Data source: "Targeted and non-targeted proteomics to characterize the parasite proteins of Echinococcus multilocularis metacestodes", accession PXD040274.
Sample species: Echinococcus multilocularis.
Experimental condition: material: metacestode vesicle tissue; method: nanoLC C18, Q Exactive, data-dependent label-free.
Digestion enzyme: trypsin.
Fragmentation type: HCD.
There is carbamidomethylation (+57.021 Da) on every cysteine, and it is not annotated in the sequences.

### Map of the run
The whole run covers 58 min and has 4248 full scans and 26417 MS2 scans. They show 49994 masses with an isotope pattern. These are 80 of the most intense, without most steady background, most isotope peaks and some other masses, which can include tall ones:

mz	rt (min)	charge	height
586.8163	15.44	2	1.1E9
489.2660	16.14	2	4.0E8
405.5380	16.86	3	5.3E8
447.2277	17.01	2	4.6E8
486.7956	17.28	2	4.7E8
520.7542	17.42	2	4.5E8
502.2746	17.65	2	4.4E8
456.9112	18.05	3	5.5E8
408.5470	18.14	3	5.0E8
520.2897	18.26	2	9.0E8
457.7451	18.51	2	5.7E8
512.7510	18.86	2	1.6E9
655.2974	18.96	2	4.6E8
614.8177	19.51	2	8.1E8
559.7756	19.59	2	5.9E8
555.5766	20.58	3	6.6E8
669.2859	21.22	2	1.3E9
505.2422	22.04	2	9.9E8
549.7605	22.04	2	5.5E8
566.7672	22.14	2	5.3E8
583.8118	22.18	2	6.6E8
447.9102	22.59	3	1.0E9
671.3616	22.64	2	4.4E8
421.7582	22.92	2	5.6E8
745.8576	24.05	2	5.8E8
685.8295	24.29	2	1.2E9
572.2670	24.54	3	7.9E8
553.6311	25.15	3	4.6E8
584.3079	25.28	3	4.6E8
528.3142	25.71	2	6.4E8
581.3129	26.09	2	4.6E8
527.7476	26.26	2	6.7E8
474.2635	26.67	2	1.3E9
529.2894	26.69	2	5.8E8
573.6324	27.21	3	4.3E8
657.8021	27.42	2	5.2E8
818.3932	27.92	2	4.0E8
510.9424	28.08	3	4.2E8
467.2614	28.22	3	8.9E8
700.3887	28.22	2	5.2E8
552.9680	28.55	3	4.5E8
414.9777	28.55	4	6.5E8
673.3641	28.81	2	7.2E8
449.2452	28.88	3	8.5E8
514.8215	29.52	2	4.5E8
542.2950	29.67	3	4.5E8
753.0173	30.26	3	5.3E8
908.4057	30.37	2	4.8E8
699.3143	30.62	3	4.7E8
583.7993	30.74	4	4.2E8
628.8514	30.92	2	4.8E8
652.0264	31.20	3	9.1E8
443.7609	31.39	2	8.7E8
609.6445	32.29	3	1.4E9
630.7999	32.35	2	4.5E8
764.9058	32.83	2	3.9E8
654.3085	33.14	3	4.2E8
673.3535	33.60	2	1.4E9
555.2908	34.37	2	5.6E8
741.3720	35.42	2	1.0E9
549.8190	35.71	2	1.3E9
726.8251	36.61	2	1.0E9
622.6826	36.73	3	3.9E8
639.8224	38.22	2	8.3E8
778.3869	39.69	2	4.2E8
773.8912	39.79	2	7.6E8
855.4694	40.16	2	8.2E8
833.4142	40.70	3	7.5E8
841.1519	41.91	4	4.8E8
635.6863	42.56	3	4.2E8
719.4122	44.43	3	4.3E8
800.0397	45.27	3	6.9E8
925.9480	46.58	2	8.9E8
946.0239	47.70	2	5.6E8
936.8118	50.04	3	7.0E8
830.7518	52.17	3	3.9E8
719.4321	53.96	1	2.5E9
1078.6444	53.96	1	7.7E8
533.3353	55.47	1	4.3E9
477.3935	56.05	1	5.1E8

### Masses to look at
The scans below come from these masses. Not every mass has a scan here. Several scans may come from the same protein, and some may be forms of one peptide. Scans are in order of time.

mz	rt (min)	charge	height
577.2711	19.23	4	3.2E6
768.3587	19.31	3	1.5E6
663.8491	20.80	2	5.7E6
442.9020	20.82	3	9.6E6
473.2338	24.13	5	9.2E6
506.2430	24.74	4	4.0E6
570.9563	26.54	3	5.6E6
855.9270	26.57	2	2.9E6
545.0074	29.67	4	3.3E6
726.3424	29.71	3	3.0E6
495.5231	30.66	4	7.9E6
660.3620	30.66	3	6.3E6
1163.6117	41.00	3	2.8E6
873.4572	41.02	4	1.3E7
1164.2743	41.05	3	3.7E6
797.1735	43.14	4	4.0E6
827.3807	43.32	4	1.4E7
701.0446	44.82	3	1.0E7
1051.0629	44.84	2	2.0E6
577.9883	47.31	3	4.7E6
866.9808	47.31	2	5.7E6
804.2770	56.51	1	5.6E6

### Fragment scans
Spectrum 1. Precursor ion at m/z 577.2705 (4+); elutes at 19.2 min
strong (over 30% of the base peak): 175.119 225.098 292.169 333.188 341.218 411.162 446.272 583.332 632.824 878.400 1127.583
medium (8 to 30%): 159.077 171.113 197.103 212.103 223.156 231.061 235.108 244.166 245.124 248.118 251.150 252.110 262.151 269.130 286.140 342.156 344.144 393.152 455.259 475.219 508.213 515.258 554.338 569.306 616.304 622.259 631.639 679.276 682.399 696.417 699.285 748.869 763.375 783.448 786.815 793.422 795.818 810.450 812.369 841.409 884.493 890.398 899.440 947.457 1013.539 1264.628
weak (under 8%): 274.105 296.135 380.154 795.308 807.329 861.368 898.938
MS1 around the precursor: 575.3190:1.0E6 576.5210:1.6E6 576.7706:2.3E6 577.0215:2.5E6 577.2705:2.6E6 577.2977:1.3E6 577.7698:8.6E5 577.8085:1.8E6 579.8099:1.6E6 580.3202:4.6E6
Likeliest peptide: HSADPNGQTMHNETSLHLASR picked at isotope +3 [secure, 98%]
Source protein: Ankyrin: unc (EmuJ_001107000, A0A068YJ55)
Assignments: 159.077 internal-SA | 175.119 y(1) | 197.103 a(2) | 212.103 internal-PN | 223.156 internal-LH-CO | 225.098 b(2) | 245.124 y(2)-NH3 | 251.150 internal-LH | 252.110 internal-HN | 262.151 y(2) | 274.105 internal-SAD | 292.169 y(5)^2 | 296.135 b(3) | 333.188 y(3) | 393.152 b(4)-H2O | 411.162 b(4) | 446.272 y(4) | 508.213 b(5) | 583.332 y(5) | 622.259 b(6) | 631.639 y(17)^3 | 632.824 y(11)^2 | 679.276 b(7) | 696.417 y(6) | 748.869 y(13)^2 | 783.448 y(7) | 795.818 b(15)-NH3^2 | 841.409 y(15)^2 | 884.493 y(8) | 1013.539 y(9) | 1127.583 y(10) | 1264.628 y(11)

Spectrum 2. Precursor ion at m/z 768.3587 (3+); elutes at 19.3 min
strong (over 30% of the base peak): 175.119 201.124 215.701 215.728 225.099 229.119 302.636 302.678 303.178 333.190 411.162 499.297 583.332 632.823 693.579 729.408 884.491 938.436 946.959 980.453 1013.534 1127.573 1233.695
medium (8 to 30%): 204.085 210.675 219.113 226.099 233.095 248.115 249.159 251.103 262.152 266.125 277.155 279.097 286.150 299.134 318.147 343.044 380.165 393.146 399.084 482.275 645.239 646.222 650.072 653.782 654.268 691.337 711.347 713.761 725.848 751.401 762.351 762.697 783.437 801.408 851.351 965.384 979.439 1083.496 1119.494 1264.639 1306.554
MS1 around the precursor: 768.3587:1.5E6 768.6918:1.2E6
Likeliest peptide: HSADPNGQTMHNETSLHLASR [secure, 99%]
Source protein: Ankyrin: unc (EmuJ_001107000, A0A068YJ55)
Assignments: 175.119 y(1) | 225.099 b(2) | 262.152 y(2) | 333.190 y(3) | 393.146 b(4)-H2O | 411.162 b(4) | 583.332 y(5) | 632.823 y(11)^2 | 762.351 prec-H2O^3 | 762.697 prec-NH3^3 | 783.437 y(7) | 884.491 y(8) | 938.436 y(17)-NH3^2 | 946.959 y(17)^2 | 1013.534 y(9) | 1083.496 y(20)^2 | 1127.573 y(10) | 1264.639 y(11)

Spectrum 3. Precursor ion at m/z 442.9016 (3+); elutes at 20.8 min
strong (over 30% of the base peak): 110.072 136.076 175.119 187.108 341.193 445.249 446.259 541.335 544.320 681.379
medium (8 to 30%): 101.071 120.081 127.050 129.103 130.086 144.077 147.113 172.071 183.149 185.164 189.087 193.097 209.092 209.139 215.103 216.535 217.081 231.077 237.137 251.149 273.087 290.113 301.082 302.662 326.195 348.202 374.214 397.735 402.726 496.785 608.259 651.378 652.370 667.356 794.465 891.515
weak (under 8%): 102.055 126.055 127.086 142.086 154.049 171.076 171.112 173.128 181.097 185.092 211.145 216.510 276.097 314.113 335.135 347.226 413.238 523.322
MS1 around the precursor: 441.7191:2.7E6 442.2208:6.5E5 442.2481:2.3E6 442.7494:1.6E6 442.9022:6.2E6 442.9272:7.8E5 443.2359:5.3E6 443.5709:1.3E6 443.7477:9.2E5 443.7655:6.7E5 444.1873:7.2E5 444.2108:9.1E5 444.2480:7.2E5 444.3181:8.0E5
Likeliest peptide: NGYTPLHVAAQR [secure, 99%]
Source protein: Ankyrin: unc (EmuJ_001107000, A0A068YJ55)
Assignments: 101.071 Imm-Q | 110.072 Imm-H | 136.076 Imm-Y | 144.077 a(2) | 171.112 internal-VA | 172.071 b(2) | 175.119 y(1) | 183.149 internal-PL-CO | 209.139 internal-HV-CO | 211.145 internal-PL | 237.137 internal-HV | 251.149 internal-LH | 335.135 b(3) | 341.193 y(6)^2 | 348.202 internal-PLH | 374.214 y(3) | 397.735 y(7)^2 | 445.249 y(4) | 446.259 y(8)^2 | 496.785 y(9)^2 | 544.320 y(5) | 681.379 y(6) | 794.465 y(7) | 891.515 y(8)

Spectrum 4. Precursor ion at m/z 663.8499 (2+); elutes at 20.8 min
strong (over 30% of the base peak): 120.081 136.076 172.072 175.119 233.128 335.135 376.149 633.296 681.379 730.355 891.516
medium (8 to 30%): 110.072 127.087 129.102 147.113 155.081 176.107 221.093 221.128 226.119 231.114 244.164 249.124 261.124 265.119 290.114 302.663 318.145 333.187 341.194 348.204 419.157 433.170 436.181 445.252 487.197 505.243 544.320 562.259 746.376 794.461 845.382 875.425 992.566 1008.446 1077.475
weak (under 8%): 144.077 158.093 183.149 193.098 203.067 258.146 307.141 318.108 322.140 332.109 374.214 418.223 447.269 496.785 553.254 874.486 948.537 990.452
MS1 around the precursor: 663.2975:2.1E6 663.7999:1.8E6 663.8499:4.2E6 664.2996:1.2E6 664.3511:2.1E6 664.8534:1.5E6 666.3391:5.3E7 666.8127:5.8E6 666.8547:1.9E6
Same neutral mass as scan 3, at another charge and at about the same time. Shared peaks include scan 3's y(3), y(4), y(5), y(6), y(6)^2, y(7), y(8) and y(9)^2.
Likeliest peptide: NGYTPLHVAAQR [secure, 99%]
Source protein: Ankyrin: unc (EmuJ_001107000, A0A068YJ55)
Assignments: 110.072 Imm-H | 136.076 Imm-Y | 144.077 a(2) | 158.093 y(1)-NH3 | 172.072 b(2) | 175.119 y(1) | 193.098 internal-GY-CO | 221.093 internal-GY | 265.119 internal-YT | 307.141 a(3) | 318.108 b(3)-NH3 | 322.140 internal-GYT | 335.135 b(3) | 341.194 y(6)^2 | 348.204 internal-PLH | 374.214 y(3) | 419.157 b(4)-NH3 | 436.181 b(4) | 445.252 y(4) | 447.269 internal-PLHV | 496.785 y(9)^2 | 544.320 y(5) | 681.379 y(6) | 794.461 y(7) | 874.486 y(8)-NH3 | 891.516 y(8) | 992.566 y(9)

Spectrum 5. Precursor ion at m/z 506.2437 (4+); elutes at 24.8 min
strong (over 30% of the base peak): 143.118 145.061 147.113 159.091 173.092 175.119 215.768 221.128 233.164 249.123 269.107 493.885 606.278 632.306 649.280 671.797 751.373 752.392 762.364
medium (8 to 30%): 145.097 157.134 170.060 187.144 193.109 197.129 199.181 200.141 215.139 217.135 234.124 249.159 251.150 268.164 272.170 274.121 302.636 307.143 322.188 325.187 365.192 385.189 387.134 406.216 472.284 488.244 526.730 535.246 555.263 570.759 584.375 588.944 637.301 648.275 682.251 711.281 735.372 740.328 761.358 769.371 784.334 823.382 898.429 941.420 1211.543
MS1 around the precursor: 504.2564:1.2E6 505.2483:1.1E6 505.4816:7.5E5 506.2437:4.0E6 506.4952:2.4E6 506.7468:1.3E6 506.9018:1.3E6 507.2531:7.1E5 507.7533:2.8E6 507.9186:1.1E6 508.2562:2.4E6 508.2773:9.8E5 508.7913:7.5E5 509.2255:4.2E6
Likeliest peptide: SGLTALHMAAQGDHPECVK [secure, 99%]
Source protein: Ankyrin: unc (EmuJ_001107000, A0A068YJ55)
Assignments: 145.061 b(2) | 147.113 y(1) | 274.121 internal-MAA | 322.188 internal-ALH | 385.189 y(6)^2 | 387.134 internal-PEC | 406.216 y(3) | 493.885 y(13)^3 | 526.730 y(9)-NH3^2 | 535.246 y(4) | 555.263 y(15)^3 | 570.759 y(10)^2 | 588.944 y(16)^3 | 606.278 y(11)^2 | 632.306 y(5) | 671.797 y(12)^2 | 740.328 y(13)^2 | 769.371 y(6) | 823.382 y(15)-H2O^2 | 941.420 y(8) | 1211.543 y(11)

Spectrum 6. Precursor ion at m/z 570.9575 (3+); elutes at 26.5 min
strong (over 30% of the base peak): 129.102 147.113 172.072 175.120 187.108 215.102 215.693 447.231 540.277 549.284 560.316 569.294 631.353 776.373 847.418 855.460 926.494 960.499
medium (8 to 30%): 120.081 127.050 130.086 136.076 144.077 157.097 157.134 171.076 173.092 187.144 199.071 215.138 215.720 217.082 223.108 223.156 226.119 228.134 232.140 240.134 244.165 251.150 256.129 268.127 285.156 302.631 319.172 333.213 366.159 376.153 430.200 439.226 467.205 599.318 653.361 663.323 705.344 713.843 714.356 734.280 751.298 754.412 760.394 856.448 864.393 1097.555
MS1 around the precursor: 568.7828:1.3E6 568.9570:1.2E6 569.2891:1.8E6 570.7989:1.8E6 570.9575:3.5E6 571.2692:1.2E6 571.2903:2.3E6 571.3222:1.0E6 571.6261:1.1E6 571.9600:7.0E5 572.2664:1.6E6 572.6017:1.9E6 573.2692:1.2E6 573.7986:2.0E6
Likeliest peptide: NGLTPMHLAAQEDSVK [probable, 90%]
Source protein: Ankyrin: unc (EmuJ_001107000, A0A068YJ55)
Assignments: 129.102 y(1)-H2O | 130.086 y(1)-NH3 | 144.077 a(2) | 147.113 y(1) | 172.072 b(2) | 268.127 b(3)-NH3 | 285.156 b(3) | 333.213 y(3) | 366.159 internal-PMH | 467.205 internal-TPMH | 540.277 y(10)-H2O^2 | 549.284 y(10)^2 | 663.323 y(12)^2 | 705.344 y(6) | 713.843 y(13)^2 | 776.373 y(7) | 847.418 y(8) | 960.499 y(9) | 1097.555 y(10)
Probably mixed in: DVATTITTYR/2 at m/z 570.80, with 175.120 y(1) | 215.102 b(2) | 439.226 y(3) | 653.361 y(5) | 754.412 y(6) | 855.460 y(7) | 926.494 y(8)

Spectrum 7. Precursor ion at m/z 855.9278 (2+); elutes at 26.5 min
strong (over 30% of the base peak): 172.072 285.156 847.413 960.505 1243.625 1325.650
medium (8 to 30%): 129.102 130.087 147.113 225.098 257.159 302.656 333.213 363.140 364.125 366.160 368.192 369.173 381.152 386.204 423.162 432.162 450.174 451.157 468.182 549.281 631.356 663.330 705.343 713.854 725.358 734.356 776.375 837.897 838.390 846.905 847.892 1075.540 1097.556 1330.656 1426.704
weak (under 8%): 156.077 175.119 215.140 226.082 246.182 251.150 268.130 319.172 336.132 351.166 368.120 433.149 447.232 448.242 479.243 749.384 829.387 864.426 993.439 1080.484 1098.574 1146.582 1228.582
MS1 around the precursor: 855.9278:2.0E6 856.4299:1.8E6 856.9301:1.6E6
Same neutral mass as scan 6, at another charge and at about the same time. The peaks in common include that scan's y(6), y(7), y(8), y(9), y(10), y(10)^2, y(12)^2 and y(13)^2.
Likeliest peptide: NGLTPMHLAAQEDSVK [secure, 99%]
Source protein: Ankyrin: unc (EmuJ_001107000, A0A068YJ55)
Assignments: 129.102 y(1)-H2O | 130.087 y(1)-NH3 | 147.113 y(1) | 172.072 b(2) | 215.140 internal-LT | 246.182 y(2) | 251.150 internal-HL | 257.159 a(3) | 268.130 b(3)-NH3 | 285.156 b(3) | 333.213 y(3) | 366.160 internal-PMH | 368.192 b(4)-H2O | 369.173 b(4)-NH3 | 386.204 b(4) | 448.242 y(4) | 479.243 internal-PMHL | 549.281 y(10)^2 | 663.330 y(12)^2 | 705.343 y(6) | 713.854 y(13)^2 | 776.375 y(7) | 847.413 y(8) | 960.505 y(9) | 1097.556 y(10) | 1228.582 y(11) | 1325.650 y(12) | 1426.704 y(13)

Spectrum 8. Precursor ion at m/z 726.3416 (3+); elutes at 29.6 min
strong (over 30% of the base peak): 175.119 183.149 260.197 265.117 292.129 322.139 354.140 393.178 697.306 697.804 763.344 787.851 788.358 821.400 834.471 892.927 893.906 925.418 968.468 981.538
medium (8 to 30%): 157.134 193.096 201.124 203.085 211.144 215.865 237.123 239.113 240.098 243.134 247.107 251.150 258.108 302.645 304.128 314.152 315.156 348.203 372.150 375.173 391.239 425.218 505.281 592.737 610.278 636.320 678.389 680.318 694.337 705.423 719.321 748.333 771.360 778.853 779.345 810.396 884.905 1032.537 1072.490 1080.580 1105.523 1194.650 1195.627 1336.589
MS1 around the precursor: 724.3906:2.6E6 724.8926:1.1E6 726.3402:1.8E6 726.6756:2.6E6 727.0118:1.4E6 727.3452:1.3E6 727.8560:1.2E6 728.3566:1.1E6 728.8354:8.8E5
Likeliest peptide: AGYTPLHTACHFGQMNMIK [secure, 99%]
Source protein: Ankyrin: unc (EmuJ_001107000, A0A068YJ55)
Assignments: 260.197 y(2) | 292.129 b(3) | 304.128 internal-GYT-H2O | 322.139 internal-GYT | 348.203 internal-PLH | 375.173 b(4)-H2O | 391.239 y(3) | 393.178 b(4) | 505.281 y(4) | 636.320 y(5) | 680.318 internal-PLHTAC | 719.321 y(12)^2 | 771.360 b(14)^2 | 778.853 y(13)-H2O^2 | 779.345 y(13)-NH3^2 | 787.851 y(13)^2 | 788.358 y(13)^2 M+1 | 821.400 y(7) | 884.905 b(16)-H2O^2 | 892.927 y(15)^2 | 893.906 b(16)^2 | 968.468 y(8) | 1072.490 b(10) | 1105.523 y(9) | 1336.589 y(11)
Probably mixed in: EQNVFETLTSKR/2 at m/z 726.38, with 175.119 y(1) | 258.108 b(2) | 372.150 b(3) | 705.423 y(6) | 834.471 y(7) | 981.538 y(8) | 1194.650 y(10)

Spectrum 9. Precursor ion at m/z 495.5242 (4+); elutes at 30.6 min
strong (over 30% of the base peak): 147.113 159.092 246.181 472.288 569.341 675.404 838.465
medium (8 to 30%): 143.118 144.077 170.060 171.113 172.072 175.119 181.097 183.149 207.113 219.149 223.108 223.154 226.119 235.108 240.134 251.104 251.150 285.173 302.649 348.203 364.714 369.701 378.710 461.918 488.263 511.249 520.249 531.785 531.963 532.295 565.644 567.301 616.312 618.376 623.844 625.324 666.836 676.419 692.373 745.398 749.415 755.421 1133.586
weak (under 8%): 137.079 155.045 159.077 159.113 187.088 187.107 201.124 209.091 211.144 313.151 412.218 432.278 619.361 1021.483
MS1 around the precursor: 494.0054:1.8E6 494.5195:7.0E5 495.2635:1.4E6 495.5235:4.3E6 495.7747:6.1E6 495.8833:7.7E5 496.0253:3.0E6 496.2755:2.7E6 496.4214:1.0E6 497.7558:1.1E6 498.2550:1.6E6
Likeliest peptide: NGLTPLHLASHYGSVSVVK [secure, 99%]
Source protein: Ankyrin: unc (EmuJ_001107000, A0A068YJ55)
Assignments: 144.077 a(2) | 147.113 y(1) | 155.045 b(2)-NH3 | 172.072 b(2) | 246.181 y(2) | 348.203 internal-PLH | 432.278 y(4) | 461.918 y(13)^3 | 488.263 y(9)^2 | 531.785 y(10)^2 | 531.963 y(15)^3 | 532.295 y(15)^3 M+1 | 565.644 y(16)^3 | 567.301 y(11)^2 | 618.376 y(6) | 623.844 y(12)^2 | 675.404 y(7) | 692.373 y(13)^2 | 838.465 y(8) | 1133.586 y(11)

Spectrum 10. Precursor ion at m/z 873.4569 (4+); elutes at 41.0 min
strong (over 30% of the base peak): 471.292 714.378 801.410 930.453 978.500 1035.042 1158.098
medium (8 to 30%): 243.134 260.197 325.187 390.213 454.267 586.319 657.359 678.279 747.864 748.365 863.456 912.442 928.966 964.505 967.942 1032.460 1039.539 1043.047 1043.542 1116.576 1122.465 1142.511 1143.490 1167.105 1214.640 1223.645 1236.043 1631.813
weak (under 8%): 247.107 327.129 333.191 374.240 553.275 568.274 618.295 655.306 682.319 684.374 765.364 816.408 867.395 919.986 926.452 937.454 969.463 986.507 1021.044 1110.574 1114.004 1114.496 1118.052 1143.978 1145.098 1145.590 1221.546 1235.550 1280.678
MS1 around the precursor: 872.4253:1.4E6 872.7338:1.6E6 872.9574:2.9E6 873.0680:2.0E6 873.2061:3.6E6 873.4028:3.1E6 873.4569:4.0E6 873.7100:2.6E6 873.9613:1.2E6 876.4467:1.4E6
Likeliest peptide: TELGSSTLHLAAQQGHPQVIYTLLESGADPNLK picked at isotope +2 [secure, 99%]
Source protein: Ankyrin: unc (EmuJ_001107000, A0A068YJ55)
Assignments: 243.134 internal-EL | 260.197 y(2) | 325.187 internal-PQV | 327.129 internal-DPN | 374.240 y(3) | 454.267 y(4)-NH3 | 471.292 y(4) | 586.319 y(5) | 657.359 y(6) | 714.378 y(7) | 801.410 y(8) | 816.408 b(16)^2 | 912.442 y(9)-H2O | 926.452 b(9) | 928.966 b(18)^2 | 930.453 y(9) | 978.500 b(19)^2 | 1035.042 b(20)^2 | 1039.539 b(10) | 1043.542 y(10) | 1110.574 b(11) | 1116.576 b(21)^2 | 1145.590 y(21)-H2O^2 | 1158.098 b(22)-H2O^2 | 1167.105 b(22)^2 | 1214.640 b(23)-H2O^2 | 1223.645 b(23)^2 | 1631.813 b(16)

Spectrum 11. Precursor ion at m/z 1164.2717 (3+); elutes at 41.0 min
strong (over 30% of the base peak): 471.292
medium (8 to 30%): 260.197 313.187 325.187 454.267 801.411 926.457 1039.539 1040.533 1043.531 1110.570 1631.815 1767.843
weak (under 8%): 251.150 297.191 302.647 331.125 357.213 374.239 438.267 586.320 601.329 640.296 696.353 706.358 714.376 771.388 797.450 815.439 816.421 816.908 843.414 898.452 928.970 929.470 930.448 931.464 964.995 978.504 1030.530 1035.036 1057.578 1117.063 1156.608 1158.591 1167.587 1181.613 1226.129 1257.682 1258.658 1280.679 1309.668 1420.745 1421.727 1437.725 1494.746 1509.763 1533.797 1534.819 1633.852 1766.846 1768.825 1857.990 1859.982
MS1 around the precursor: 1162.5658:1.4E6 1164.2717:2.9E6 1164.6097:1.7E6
Likeliest peptide: TELGSSTLHLAAQQGHPQVIYTLLESGADPNLK picked at isotope +2 [secure, 98%]
Source protein: Ankyrin: unc (EmuJ_001107000, A0A068YJ55)
Assignments: 251.150 internal-LH | 260.197 y(2) | 325.187 internal-PQV | 331.125 internal-SGAD | 357.213 y(3)-NH3 | 374.239 y(3) | 438.267 internal-PQVI | 454.267 y(4)-NH3 | 471.292 y(4) | 586.320 y(5) | 601.329 internal-PQVIY | 714.376 y(7) | 771.388 b(8)-H2O | 801.411 y(8) | 816.421 b(16)^2 | 926.457 b(9) | 928.970 b(18)^2 | 929.470 b(18)^2 M+1 | 930.448 y(9) | 978.504 b(19)^2 | 1035.036 b(20)^2 | 1039.539 b(10) | 1040.533 b(10) M+1 | 1043.531 y(10) | 1110.570 b(11) | 1156.608 y(11) | 1158.591 b(22)-NH3^2 | 1181.613 b(12) | 1257.682 y(12) | 1309.668 b(13) | 1420.745 y(13) | 1437.725 b(14) | 1494.746 b(15) | 1509.763 b(29)^2 | 1533.797 y(14) | 1631.815 b(16) | 1857.990 y(17)

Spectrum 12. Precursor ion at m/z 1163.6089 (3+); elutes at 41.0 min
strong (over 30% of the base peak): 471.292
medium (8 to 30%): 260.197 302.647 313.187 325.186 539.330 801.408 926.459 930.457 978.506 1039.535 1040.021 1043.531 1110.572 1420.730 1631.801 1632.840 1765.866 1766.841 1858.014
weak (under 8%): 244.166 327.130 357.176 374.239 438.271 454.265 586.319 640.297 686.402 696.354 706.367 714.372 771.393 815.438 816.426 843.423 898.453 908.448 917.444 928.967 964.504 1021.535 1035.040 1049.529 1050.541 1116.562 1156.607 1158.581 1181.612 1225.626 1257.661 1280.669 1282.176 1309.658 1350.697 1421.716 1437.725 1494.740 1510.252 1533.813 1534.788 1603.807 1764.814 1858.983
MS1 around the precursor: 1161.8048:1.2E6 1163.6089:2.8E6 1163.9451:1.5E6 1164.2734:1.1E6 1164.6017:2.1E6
Likeliest peptide: TELGSSTLHLAAQQGHPQVIYTLLESGADPNLK [secure, 99%]
Source protein: Ankyrin: unc (EmuJ_001107000, A0A068YJ55)
Assignments: 260.197 y(2) | 325.186 internal-PQV | 327.130 internal-DPN | 374.239 y(3) | 438.271 internal-PQVI | 454.265 y(4)-NH3 | 471.292 y(4) | 586.319 y(5) | 696.354 y(7)-H2O | 714.372 y(7) | 771.393 b(8)-H2O | 801.408 y(8) | 816.426 b(16)^2 | 908.448 b(9)-H2O | 926.459 b(9) | 928.967 b(18)^2 | 930.457 y(9) | 978.506 b(19)^2 | 1021.535 b(10)-H2O | 1035.040 b(20)^2 | 1039.535 b(10) | 1043.531 y(10) | 1110.572 b(11) | 1116.562 b(21)^2 | 1156.607 y(11) | 1158.581 b(22)-NH3^2 | 1181.612 b(12) | 1225.626 y(23)^2 | 1257.661 y(12) | 1282.176 y(24)^2 | 1309.658 b(13) | 1350.697 y(25)^2 | 1420.730 y(13) | 1437.725 b(14) | 1494.740 b(15) | 1533.813 y(14) | 1603.807 a(16) | 1631.801 b(16) | 1858.014 y(17)

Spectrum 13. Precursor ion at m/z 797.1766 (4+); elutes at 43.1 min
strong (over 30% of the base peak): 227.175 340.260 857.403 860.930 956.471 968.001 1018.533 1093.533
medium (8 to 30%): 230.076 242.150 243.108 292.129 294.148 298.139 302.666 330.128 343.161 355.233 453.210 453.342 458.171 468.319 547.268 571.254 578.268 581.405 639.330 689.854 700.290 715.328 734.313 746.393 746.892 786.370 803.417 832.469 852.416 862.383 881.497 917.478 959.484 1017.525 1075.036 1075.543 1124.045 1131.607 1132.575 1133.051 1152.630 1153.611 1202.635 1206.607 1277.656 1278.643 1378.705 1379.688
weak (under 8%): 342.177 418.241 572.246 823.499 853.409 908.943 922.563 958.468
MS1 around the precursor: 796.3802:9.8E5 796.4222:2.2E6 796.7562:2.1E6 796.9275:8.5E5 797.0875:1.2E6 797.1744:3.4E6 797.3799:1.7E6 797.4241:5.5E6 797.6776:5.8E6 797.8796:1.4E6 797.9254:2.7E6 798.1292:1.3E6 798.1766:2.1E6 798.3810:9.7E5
Likeliest peptide: LLLLQGANVDDVTIDNLTALHVAAHCGSVR [secure, 99%]
Source protein: Ankyrin: unc (EmuJ_001107000, A0A068YJ55)
Assignments: 227.175 b(2) | 230.076 internal-DN | 242.150 internal-LQ | 243.108 internal-GAN | 330.128 internal-VDD | 340.260 b(3) | 342.177 internal-GANV | 343.161 internal-IDN | 355.233 internal-LLQ | 418.241 y(4) | 453.342 b(4) | 468.319 internal-LLLQ | 547.268 y(10)^2 | 578.268 y(5) | 581.405 b(5) | 639.330 y(12)^2 | 689.854 y(13)^2 | 715.328 y(6) | 746.393 y(14)^2 | 746.892 y(14)^2 M+1 | 786.370 y(7) | 803.417 y(15)^2 | 823.499 b(8) | 852.416 y(16)-NH3^2 | 857.403 y(8) | 860.930 y(16)^2 | 908.943 y(17)-NH3^2 | 917.478 y(17)^2 | 922.563 b(9) | 956.471 y(9) | 959.484 y(18)-NH3^2 | 968.001 y(18)^2 | 1017.525 y(19)^2 | 1075.036 y(20)^2 | 1075.543 y(20)^2 M+1 | 1093.533 y(10) | 1124.045 y(21)-NH3^2 | 1132.575 y(21)^2 | 1152.630 b(11) | 1206.607 y(11) | 1277.656 y(12) | 1378.705 y(13)

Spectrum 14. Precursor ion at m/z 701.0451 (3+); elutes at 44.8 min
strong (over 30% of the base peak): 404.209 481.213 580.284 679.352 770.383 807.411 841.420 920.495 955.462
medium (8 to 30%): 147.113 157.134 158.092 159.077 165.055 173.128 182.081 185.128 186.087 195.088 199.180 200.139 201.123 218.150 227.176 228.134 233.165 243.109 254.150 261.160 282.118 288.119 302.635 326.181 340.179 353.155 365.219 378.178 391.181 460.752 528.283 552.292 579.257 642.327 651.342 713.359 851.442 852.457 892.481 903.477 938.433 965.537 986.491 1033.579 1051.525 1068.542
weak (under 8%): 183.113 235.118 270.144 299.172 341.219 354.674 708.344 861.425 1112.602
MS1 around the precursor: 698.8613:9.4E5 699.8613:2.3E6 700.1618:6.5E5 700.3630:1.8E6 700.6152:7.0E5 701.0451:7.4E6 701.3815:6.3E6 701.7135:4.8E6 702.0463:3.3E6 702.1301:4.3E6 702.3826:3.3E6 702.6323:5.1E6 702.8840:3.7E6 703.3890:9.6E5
Likeliest peptide: SGHAQVVQLLLNAGANYFAK [secure, 99%]
Source protein: Ankyrin: unc (EmuJ_001107000, A0A068YJ55)
Assignments: 147.113 y(1) | 158.092 internal-NA-CO | 183.113 y(3)^2 | 186.087 internal-NA | 195.088 internal-GH | 199.180 internal-LL-CO | 200.139 y(2)-H2O | 201.123 y(2)-NH3 | 218.150 y(2) | 227.176 internal-LL | 228.134 internal-QV | 243.109 internal-NAG | 282.118 b(3) | 299.172 internal-AQV | 340.179 b(7)^2 | 341.219 internal-VQL | 353.155 b(4) | 365.219 y(3) | 404.209 b(8)^2 | 460.752 b(9)^2 | 481.213 b(5) | 528.283 y(4) | 552.292 a(6) | 580.284 b(6) | 642.327 y(5) | 679.352 b(7) | 713.359 y(6) | 770.383 y(7) | 807.411 b(8) | 841.420 y(8) | 903.477 b(9)-NH3 | 920.495 b(9) | 938.433 y(9)-NH3 | 955.462 y(9) | 1033.579 b(10) | 1051.525 y(10)-NH3 | 1068.542 y(10)

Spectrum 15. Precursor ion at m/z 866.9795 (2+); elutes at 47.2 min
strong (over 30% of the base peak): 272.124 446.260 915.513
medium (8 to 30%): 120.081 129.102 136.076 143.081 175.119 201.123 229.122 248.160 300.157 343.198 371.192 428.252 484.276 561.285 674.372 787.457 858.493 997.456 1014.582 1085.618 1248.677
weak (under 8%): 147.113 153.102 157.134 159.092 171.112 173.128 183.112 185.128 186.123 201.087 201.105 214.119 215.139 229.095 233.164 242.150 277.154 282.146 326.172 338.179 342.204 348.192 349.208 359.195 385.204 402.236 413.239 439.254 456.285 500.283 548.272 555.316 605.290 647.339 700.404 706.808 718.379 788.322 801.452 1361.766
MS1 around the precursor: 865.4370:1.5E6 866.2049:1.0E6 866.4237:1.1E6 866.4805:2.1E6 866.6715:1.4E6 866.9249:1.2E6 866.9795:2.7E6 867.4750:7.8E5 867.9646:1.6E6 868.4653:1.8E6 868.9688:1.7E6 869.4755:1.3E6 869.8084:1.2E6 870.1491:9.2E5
Likeliest peptide: AAEVLYAVGALLDPTTK picked at isotope +1 [secure, 99%]
Source protein: Ankyrin: unc (EmuJ_001107000, A0A068YJ55)
Assignments: 129.102 y(1)-H2O | 136.076 Imm-Y | 143.081 b(2) | 147.113 y(1) | 157.134 internal-AL-CO | 171.112 internal-AV | 185.128 internal-AL | 201.087 internal-AE | 242.150 internal-GAL | 248.160 y(2) | 272.124 b(3) | 277.154 internal-LY | 282.146 internal-AEV-H2O | 300.157 internal-AEV | 326.172 internal-LDP | 342.204 internal-EVL | 343.198 a(4) | 348.192 internal-LYA | 349.208 y(3) | 371.192 b(4) | 413.239 internal-AEVL | 428.252 y(4)-H2O | 439.254 internal-LLDP | 446.260 y(4) | 484.276 b(5) | 561.285 y(5) | 647.339 b(6) | 674.372 y(6) | 718.379 b(7) | 787.457 y(7) | 858.493 y(8) | 915.513 y(9) | 1014.582 y(10) | 1085.618 y(11) | 1248.677 y(12) | 1361.766 y(13)

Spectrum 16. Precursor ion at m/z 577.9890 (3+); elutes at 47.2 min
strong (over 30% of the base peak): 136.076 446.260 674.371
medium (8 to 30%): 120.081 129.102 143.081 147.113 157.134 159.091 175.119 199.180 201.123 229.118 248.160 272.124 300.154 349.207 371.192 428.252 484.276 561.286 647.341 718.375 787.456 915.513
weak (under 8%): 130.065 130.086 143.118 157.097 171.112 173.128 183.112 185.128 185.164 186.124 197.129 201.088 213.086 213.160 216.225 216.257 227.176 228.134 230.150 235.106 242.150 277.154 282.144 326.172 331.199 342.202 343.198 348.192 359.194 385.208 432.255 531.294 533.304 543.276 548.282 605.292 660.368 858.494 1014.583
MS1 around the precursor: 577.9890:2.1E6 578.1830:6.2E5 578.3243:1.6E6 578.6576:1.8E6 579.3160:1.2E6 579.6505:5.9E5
Likeliest peptide: AAEVLYAVGALLDPTTK [secure, 99%]
Source protein: Ankyrin: unc (EmuJ_001107000, A0A068YJ55)
Assignments: 129.102 y(1)-H2O | 130.086 y(1)-NH3 | 136.076 Imm-Y | 143.081 b(2) | 143.118 internal-AV-CO | 147.113 y(1) | 157.097 internal-VG | 157.134 internal-AL-CO | 171.112 internal-AV | 185.128 internal-AL | 185.164 internal-VL-CO | 199.180 internal-LL-CO | 201.088 internal-AE | 201.123 internal-EV-CO | 213.086 internal-DP | 213.160 internal-VL | 227.176 internal-LL | 228.134 internal-AVG | 229.118 internal-EV | 230.150 y(2)-H2O | 235.106 internal-YA | 242.150 internal-GAL | 248.160 y(2) | 272.124 b(3) | 277.154 internal-LY | 282.144 internal-AEV-H2O | 300.154 internal-AEV | 326.172 internal-LDP | 331.199 y(3)-H2O | 342.202 internal-EVL | 343.198 a(4) | 348.192 internal-LYA | 349.207 y(3) | 371.192 b(4) | 428.252 y(4)-H2O | 446.260 y(4) | 484.276 b(5) | 543.276 y(5)-H2O | 561.286 y(5) | 647.341 b(6) | 674.371 y(6) | 718.375 b(7) | 787.456 y(7) | 858.494 y(8) | 915.513 y(9) | 1014.583 y(10)

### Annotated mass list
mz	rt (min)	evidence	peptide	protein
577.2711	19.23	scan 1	HSADPNGQTMHNETSLHLASR picked at isotope +3	Ankyrin: unc (A0A068YJ55)
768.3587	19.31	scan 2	HSADPNGQTMHNETSLHLASR	Ankyrin: unc (A0A068YJ55)
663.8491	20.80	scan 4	NGYTPLHVAAQR	Ankyrin: unc (A0A068YJ55)
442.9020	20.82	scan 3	NGYTPLHVAAQR	Ankyrin: unc (A0A068YJ55)
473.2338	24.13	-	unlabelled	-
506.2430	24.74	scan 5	SGLTALHMAAQGDHPECVK	Ankyrin: unc (A0A068YJ55)
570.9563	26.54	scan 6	NGLTPMHLAAQEDSVK	Ankyrin: unc (A0A068YJ55)
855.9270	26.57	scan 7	NGLTPMHLAAQEDSVK	Ankyrin: unc (A0A068YJ55)
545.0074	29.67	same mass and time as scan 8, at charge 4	AGYTPLHTACHFGQMNMIK	Ankyrin: unc (A0A068YJ55)
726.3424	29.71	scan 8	AGYTPLHTACHFGQMNMIK	Ankyrin: unc (A0A068YJ55)
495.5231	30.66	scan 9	NGLTPLHLASHYGSVSVVK	Ankyrin: unc (A0A068YJ55)
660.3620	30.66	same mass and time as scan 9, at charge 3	NGLTPLHLASHYGSVSVVK	Ankyrin: unc (A0A068YJ55)
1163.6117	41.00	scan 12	TELGSSTLHLAAQQGHPQVIYTLLESGADPNLK	Ankyrin: unc (A0A068YJ55)
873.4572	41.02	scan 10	TELGSSTLHLAAQQGHPQVIYTLLESGADPNLK picked at isotope +2	Ankyrin: unc (A0A068YJ55)
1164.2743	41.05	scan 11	TELGSSTLHLAAQQGHPQVIYTLLESGADPNLK picked at isotope +2	Ankyrin: unc (A0A068YJ55)
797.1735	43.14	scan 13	LLLLQGANVDDVTIDNLTALHVAAHCGSVR	Ankyrin: unc (A0A068YJ55)
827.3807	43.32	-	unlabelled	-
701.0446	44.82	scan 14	SGHAQVVQLLLNAGANYFAK	Ankyrin: unc (A0A068YJ55)
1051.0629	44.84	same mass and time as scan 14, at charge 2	SGHAQVVQLLLNAGANYFAK	Ankyrin: unc (A0A068YJ55)
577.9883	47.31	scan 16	AAEVLYAVGALLDPTTK	Ankyrin: unc (A0A068YJ55)
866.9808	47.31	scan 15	AAEVLYAVGALLDPTTK picked at isotope +1	Ankyrin: unc (A0A068YJ55)
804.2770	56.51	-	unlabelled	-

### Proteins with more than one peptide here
- Scans 1, 2, 3, 4, 5, 6, 7, 8, 9, 10, 11, 12, 13, 14, 15 and 16: 10 peptides of Ankyrin: unc (EmuJ_001107000, A0A068YJ55). These scans cover residues 294-313, 316-364, 438-458, 580-598, 613-624, 679-730 and 743-775 of its 1934 residues.